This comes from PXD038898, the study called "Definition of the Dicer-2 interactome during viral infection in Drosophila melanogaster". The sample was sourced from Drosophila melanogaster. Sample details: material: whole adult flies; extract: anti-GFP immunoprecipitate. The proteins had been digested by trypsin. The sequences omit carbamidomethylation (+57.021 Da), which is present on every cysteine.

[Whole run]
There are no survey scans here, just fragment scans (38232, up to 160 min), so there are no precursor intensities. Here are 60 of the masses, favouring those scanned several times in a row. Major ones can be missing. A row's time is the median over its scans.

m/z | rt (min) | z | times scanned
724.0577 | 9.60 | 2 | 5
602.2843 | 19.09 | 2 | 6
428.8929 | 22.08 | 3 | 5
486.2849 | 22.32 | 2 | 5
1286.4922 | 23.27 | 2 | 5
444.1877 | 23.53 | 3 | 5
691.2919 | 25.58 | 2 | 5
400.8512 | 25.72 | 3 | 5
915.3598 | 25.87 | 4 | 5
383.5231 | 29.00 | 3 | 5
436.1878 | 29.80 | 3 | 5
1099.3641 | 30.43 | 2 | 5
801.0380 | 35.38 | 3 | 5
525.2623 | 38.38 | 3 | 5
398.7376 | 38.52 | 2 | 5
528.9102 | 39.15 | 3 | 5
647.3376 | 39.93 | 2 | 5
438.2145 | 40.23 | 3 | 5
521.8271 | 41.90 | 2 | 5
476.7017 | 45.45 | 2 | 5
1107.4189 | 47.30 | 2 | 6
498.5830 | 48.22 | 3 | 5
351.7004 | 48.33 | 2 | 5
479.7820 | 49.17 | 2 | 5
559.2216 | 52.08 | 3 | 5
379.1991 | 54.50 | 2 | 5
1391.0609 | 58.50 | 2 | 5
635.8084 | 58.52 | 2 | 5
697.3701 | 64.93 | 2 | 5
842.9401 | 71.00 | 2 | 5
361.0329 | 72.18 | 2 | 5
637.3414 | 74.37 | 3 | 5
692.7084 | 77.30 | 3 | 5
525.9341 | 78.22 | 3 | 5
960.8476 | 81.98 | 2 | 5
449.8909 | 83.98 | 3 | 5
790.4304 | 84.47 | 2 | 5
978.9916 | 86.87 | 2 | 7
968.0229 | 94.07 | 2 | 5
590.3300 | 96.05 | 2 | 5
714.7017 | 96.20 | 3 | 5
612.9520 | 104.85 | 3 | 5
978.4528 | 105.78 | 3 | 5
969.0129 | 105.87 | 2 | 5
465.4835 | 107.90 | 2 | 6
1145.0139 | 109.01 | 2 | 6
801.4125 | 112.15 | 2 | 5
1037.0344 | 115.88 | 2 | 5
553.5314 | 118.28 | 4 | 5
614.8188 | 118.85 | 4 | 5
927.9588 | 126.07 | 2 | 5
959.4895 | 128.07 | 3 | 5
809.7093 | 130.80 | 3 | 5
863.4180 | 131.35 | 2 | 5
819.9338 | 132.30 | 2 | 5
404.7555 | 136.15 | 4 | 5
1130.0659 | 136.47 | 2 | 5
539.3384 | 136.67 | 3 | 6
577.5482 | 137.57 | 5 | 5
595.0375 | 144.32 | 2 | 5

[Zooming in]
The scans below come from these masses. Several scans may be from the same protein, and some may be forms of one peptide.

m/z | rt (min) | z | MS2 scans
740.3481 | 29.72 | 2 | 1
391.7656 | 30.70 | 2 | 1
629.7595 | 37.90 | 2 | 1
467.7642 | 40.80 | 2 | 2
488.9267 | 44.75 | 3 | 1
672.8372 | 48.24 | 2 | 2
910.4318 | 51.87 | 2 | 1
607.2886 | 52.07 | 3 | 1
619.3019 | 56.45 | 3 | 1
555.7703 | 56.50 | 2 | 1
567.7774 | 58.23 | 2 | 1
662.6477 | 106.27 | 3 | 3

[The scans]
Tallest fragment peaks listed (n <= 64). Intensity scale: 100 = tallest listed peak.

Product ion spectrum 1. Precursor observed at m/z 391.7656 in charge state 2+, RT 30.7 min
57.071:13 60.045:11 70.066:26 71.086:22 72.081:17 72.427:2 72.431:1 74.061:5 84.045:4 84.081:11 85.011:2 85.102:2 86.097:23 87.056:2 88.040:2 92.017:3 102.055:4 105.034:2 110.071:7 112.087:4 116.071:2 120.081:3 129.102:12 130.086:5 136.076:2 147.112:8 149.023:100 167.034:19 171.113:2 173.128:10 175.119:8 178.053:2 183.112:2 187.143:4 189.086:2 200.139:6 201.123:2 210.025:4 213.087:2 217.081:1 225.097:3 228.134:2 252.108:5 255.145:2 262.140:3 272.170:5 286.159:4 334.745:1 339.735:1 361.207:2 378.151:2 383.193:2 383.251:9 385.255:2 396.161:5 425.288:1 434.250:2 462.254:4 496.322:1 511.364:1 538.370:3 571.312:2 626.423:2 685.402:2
Potential peptides:
1. VGIKIPR (toss-up)
2. VGLKLPR (toss-up)
Protein: IP10846p (Dmel\CG18765, Q4V4D1)
Interpreted peaks, taking the likeliest candidate: 175.119 y1, 272.170 y2, 385.255 y3, 626.423 y5, 511.364 b5, 255.145 y2-17, 496.322 y4-17, 129.102 a2, 383.251 prec-17^2, 70.066 P immonium, 72.081 V immonium, 84.081 K-17 immonium, 86.097 L/I immonium, 112.087 R-17 immonium

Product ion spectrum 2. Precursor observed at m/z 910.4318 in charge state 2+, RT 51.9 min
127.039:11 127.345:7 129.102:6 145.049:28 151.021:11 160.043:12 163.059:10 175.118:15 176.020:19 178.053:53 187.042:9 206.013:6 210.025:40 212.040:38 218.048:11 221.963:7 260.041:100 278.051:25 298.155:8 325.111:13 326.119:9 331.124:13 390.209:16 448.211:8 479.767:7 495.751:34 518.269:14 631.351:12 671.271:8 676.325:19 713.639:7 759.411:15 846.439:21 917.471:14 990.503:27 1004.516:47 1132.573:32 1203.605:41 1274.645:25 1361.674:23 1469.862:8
Potential peptides:
1. SNEQSAAQSASQIQSQR (near certain)
Protein: Accessory gland protein Acp36DE (Acp36DE, Q9V3R1)
Interpreted peaks: 175.118 y1, 390.209 y3, 518.269 y4, 631.351 y5, 759.411 y6, 846.439 y7, 917.471 y8, 1004.516 y9, 1132.573 y10, 1203.605 y11, 1274.645 y12, 1361.674 y13, 331.124 b3, 671.271 b7-17

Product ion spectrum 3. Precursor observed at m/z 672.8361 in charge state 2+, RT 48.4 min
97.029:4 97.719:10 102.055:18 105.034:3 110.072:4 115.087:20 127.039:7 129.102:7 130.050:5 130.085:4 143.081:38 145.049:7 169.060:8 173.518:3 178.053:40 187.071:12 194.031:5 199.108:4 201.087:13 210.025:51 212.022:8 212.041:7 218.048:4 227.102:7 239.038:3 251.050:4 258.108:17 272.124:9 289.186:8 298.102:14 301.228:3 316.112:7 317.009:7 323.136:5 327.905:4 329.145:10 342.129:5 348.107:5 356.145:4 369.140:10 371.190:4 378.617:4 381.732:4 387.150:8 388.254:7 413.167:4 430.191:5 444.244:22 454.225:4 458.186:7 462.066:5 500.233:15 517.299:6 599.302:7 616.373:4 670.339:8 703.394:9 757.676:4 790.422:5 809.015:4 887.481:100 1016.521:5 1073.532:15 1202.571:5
Potential peptides:
1. AAEGEPSSVEVAAK (near certain)
Protein: Hyrax (hyx, Q9VHI1)
Interpreted peaks: 289.186 y3, 388.254 y4, 517.299 y5, 616.373 y6, 703.394 y7, 790.422 y8, 887.481 y9, 444.244 y9^2, 1016.521 y10, 1073.532 y11, 1202.571 y12, 143.081 b2, 272.124 b3, 329.145 b4, 458.186 b5, 129.102 y1-18, 130.085 y1-17, 115.087 a2, 430.191 a5, 169.060 int EG-18, 187.071 int EG, 199.108 int EP-28, 201.087 int AE, 227.102 int EP, 258.108 int AEG, 298.102 int EGE-18, 316.112 int EGE, 371.190 int PSSV, 387.150 int AEGE, 413.167 int EGEP, 500.233 int PSSVE, 599.302 int PSSVEV, 102.055 E immonium

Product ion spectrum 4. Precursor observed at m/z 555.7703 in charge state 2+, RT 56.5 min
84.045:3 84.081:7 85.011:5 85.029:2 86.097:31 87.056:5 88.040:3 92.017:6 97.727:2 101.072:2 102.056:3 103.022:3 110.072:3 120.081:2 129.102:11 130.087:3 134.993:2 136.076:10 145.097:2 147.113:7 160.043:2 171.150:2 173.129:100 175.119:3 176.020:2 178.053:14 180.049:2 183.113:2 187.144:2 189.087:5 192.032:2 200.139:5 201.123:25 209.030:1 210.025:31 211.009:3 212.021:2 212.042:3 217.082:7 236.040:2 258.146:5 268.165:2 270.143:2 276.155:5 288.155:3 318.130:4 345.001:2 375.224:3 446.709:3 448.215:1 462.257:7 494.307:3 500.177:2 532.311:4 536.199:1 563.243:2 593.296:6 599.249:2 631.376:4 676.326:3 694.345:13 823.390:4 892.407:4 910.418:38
Potential peptides:
1. SLSETMSVEK (near certain)
Protein: Hyrax (hyx, Q9VHI1)
Interpreted peaks: 147.113 y1, 276.155 y2, 375.224 y3, 462.257 y4, 593.296 y5, 694.345 y6, 823.390 y7, 910.418 y8, 201.123 b2, 288.155 b3, 129.102 y1-18, 130.087 y1-17, 258.146 y2-18, 892.407 y8-18, 446.709 y8-18^2, 183.113 b2-18, 270.143 b3-18, 173.129 a2, 189.087 int SE-28, 217.082 int SE, 318.130 int SET, 84.045 E-18 immonium, 84.081 K-17 immonium, 86.097 L/I immonium, 102.056 E immonium

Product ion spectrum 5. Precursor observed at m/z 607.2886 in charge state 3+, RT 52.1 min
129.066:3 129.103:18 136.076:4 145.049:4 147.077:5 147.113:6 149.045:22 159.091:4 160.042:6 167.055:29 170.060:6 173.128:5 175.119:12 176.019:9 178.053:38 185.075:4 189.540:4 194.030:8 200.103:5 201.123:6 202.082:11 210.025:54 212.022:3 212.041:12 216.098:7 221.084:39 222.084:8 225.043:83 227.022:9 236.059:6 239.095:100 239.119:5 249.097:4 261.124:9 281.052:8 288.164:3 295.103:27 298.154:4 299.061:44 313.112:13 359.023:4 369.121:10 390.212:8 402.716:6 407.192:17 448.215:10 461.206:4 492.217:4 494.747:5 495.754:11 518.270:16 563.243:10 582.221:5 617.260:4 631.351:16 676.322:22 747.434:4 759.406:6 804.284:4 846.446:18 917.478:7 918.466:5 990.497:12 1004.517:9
Same neutral mass as scan 2, at another charge and at about the same time. Recurring here: scan 2's y1, y3, y4, y5, y6, y7, y8 and y9.
Potential peptides:
1. SNEQSAAQSASQIQSQR (very likely)
Protein: Accessory gland protein Acp36DE (Acp36DE, Q9V3R1)
Interpreted peaks: 175.119 y1, 390.212 y3, 518.270 y4, 631.351 y5, 759.406 y6, 846.446 y7, 917.478 y8, 1004.517 y9, 202.082 b2, 617.260 b6, 313.112 b3-18

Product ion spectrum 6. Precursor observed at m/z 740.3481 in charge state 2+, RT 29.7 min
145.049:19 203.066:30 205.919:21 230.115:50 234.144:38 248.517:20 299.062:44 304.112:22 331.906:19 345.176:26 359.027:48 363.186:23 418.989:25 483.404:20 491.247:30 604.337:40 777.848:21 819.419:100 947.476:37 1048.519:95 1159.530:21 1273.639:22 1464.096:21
Potential peptides:
1. SDTQTQSQLQESK (near certain)
Protein: Accessory gland protein Acp36DE (Acp36DE, Q9V3R1)
Interpreted peaks: 234.144 y2, 363.186 y3, 491.247 y4, 819.419 y7, 947.476 y8, 1048.519 y9, 203.066 b2, 304.112 b3, 345.176 y3-18, 230.115 int TQ

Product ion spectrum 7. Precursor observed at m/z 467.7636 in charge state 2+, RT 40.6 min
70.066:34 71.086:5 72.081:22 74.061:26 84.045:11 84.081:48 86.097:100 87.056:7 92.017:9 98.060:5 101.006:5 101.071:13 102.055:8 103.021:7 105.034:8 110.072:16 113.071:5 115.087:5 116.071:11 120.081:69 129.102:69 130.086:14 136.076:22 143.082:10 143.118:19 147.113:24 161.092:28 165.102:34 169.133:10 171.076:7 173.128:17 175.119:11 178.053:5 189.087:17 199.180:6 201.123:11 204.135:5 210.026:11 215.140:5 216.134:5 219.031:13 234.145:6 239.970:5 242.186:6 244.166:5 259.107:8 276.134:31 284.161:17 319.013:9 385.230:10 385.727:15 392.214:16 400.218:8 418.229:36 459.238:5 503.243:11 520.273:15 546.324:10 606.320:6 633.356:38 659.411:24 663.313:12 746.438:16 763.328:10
Potential peptides:
1. TSILQSTGK (near certain)
Protein: Hyrax (hyx, Q9VHI1)
Interpreted peaks: 147.113 y1, 204.135 y2, 392.214 y4, 520.273 y5, 633.356 y6, 746.438 y7, 189.087 b2, 129.102 y1-18, 130.086 y1-17, 503.243 y5-17, 171.076 b2-18, 284.161 b3-18, 74.061 a1, 161.092 a2, 84.045 Q-17 immonium, 84.081 K-17 immonium, 86.097 L/I immonium, 101.071 Q immonium

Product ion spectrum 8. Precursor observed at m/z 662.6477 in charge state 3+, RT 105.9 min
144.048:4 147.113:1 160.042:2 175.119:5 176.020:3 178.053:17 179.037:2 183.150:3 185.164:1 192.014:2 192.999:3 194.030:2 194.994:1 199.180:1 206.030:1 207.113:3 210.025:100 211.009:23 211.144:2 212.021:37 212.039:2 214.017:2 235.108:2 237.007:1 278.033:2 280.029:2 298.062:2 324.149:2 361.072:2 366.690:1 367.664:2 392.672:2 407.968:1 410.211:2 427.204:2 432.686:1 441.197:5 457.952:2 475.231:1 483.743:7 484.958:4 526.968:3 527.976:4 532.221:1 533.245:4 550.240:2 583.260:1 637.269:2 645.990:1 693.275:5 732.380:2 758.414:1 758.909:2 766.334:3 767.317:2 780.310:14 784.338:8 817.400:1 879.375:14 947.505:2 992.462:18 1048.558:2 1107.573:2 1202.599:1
Potential peptides:
1. FSPNHSNPIIVSCGWDR (near certain)
Protein: Small ribosomal subunit protein RACK1 (Rack1, O18640)
Interpreted peaks: 175.119 y1, 533.245 y4, 693.275 y5, 780.310 y6, 879.375 y7, 992.462 y8, 1202.599 y10, 235.108 b2, 583.260 b5, 784.338 b7, 392.672 b7^2, 441.197 b8^2, 766.334 b7-18, 767.317 b7-17, 432.686 b8-17^2, 207.113 a2, 550.240 int PNHSN

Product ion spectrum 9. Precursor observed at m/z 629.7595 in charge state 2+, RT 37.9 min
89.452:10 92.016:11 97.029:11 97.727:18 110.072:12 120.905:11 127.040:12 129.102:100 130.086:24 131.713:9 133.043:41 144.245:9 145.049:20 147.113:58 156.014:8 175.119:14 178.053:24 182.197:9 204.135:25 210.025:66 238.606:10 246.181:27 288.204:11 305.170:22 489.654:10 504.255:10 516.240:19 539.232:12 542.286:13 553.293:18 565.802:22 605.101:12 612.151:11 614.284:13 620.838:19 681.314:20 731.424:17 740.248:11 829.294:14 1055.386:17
Potential peptides: no confident match

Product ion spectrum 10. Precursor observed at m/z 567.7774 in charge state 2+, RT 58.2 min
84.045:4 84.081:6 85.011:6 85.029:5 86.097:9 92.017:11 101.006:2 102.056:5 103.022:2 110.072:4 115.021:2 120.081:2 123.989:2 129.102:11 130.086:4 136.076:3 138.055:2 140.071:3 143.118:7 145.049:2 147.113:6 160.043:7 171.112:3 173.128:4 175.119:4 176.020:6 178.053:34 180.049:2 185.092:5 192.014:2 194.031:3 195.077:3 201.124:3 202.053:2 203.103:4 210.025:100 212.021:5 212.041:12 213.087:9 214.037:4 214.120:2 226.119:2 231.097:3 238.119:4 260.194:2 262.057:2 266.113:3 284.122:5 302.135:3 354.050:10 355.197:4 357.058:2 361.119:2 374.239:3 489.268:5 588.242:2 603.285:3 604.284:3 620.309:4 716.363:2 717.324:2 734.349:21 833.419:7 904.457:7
Potential peptides:
1. ETAVNMDNIK (near certain)
Protein: Hyrax (hyx, Q9VHI1)
Interpreted peaks: 147.113 y1, 260.194 y2, 374.239 y3, 489.268 y4, 620.309 y5, 734.349 y6, 833.419 y7, 904.457 y8, 231.097 b2, 302.135 b3, 129.102 y1-18, 130.086 y1-17, 603.285 y5-17, 717.324 y6-17, 213.087 b2-18, 284.122 b3-18, 102.056 a1, 203.103 a2, 361.119 int NMD, 84.045 E-18 immonium, 84.081 K-17 immonium, 86.097 L/I immonium

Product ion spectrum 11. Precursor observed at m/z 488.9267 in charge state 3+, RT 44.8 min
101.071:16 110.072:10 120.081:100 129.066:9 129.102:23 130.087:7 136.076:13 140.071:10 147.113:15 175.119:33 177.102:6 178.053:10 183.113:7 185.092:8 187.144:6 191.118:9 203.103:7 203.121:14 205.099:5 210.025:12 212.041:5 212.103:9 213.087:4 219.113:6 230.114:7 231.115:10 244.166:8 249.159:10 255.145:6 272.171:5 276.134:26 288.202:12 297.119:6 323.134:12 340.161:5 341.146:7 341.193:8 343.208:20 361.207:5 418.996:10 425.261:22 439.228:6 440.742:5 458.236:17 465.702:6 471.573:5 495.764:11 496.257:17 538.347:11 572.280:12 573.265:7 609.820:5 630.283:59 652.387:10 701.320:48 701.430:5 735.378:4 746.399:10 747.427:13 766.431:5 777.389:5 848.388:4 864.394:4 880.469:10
Potential peptides:
1. QTQVQNNNLHIR (near certain)
Protein: Accessory gland protein Acp36DE (Acp36DE, Q9V3R1)
Interpreted peaks: 175.119 y1, 288.202 y2, 425.261 y3, 538.347 y4, 652.387 y5, 766.431 y6, 880.469 y7, 440.742 y7^2, 230.114 b2, 496.257 y8-17^2, 609.820 y10-17^2, 212.103 b2-18, 213.087 b2-17, 340.161 b3-18, 341.146 b3-17, 439.228 b4-18, 101.071 a1, 110.072 H immonium

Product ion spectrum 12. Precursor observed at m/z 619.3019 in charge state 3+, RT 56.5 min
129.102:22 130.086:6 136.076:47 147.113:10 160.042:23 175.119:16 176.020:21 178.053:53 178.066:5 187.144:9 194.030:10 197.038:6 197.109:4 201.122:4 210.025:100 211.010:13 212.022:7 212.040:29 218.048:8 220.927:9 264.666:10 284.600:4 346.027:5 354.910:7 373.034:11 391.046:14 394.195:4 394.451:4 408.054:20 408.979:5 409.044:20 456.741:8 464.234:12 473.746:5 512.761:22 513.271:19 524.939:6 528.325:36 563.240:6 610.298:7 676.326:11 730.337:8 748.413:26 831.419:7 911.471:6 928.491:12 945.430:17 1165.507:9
Potential peptides:
1. LTRDEDTNYGYPQKR (near certain)
Protein: Small ribosomal subunit protein RACK1 (Rack1, O18640)
Interpreted peaks: 175.119 y1, 528.325 y4, 264.666 y4^2, 748.413 y6, 911.471 y7, 513.271 y8^2, 730.337 b6, 945.430 b8, 1165.507 b10, 187.144 a2, 136.076 Y immonium

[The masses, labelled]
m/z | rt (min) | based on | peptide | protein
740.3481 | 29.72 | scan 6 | SDTQTQSQLQESK | Acp36DE
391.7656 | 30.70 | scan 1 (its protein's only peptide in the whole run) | VGIKIPR (I or L uncertain) | IP10846p (Q4V4D1) (rests on one peptide)
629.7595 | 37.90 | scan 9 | unassigned | -
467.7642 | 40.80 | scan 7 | TSILQSTGK | hyx
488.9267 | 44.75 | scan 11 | QTQVQNNNLHIR | Acp36DE
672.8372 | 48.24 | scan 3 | AAEGEPSSVEVAAK | hyx
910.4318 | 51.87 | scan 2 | SNEQSAAQSASQIQSQR | Acp36DE
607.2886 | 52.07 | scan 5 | SNEQSAAQSASQIQSQR | Acp36DE
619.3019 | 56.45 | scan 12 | LTRDEDTNYGYPQKR | Rack1
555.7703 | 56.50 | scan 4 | SLSETMSVEK | hyx
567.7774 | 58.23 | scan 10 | ETAVNMDNIK | hyx
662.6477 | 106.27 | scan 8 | FSPNHSNPIIVSCGWDR | Rack1

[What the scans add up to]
- Scans 2, 5, 6 and 11: 3 peptides of Accessory gland protein Acp36DE (Acp36DE, Q9V3R1). These scans cover residues 141-152, 272-288 and 516-528 of its 912 residues.
- Scans 3, 4, 7 and 10: 4 peptides of Hyrax (hyx, Q9VHI1). These scans cover residues 123-136, 162-181 and 235-243 of its 538 residues.
- Scans 8 and 12: 2 peptides of Small ribosomal subunit protein RACK1 (Rack1, O18640). These scans cover residues 45-59 and 157-173 of its 318 residues.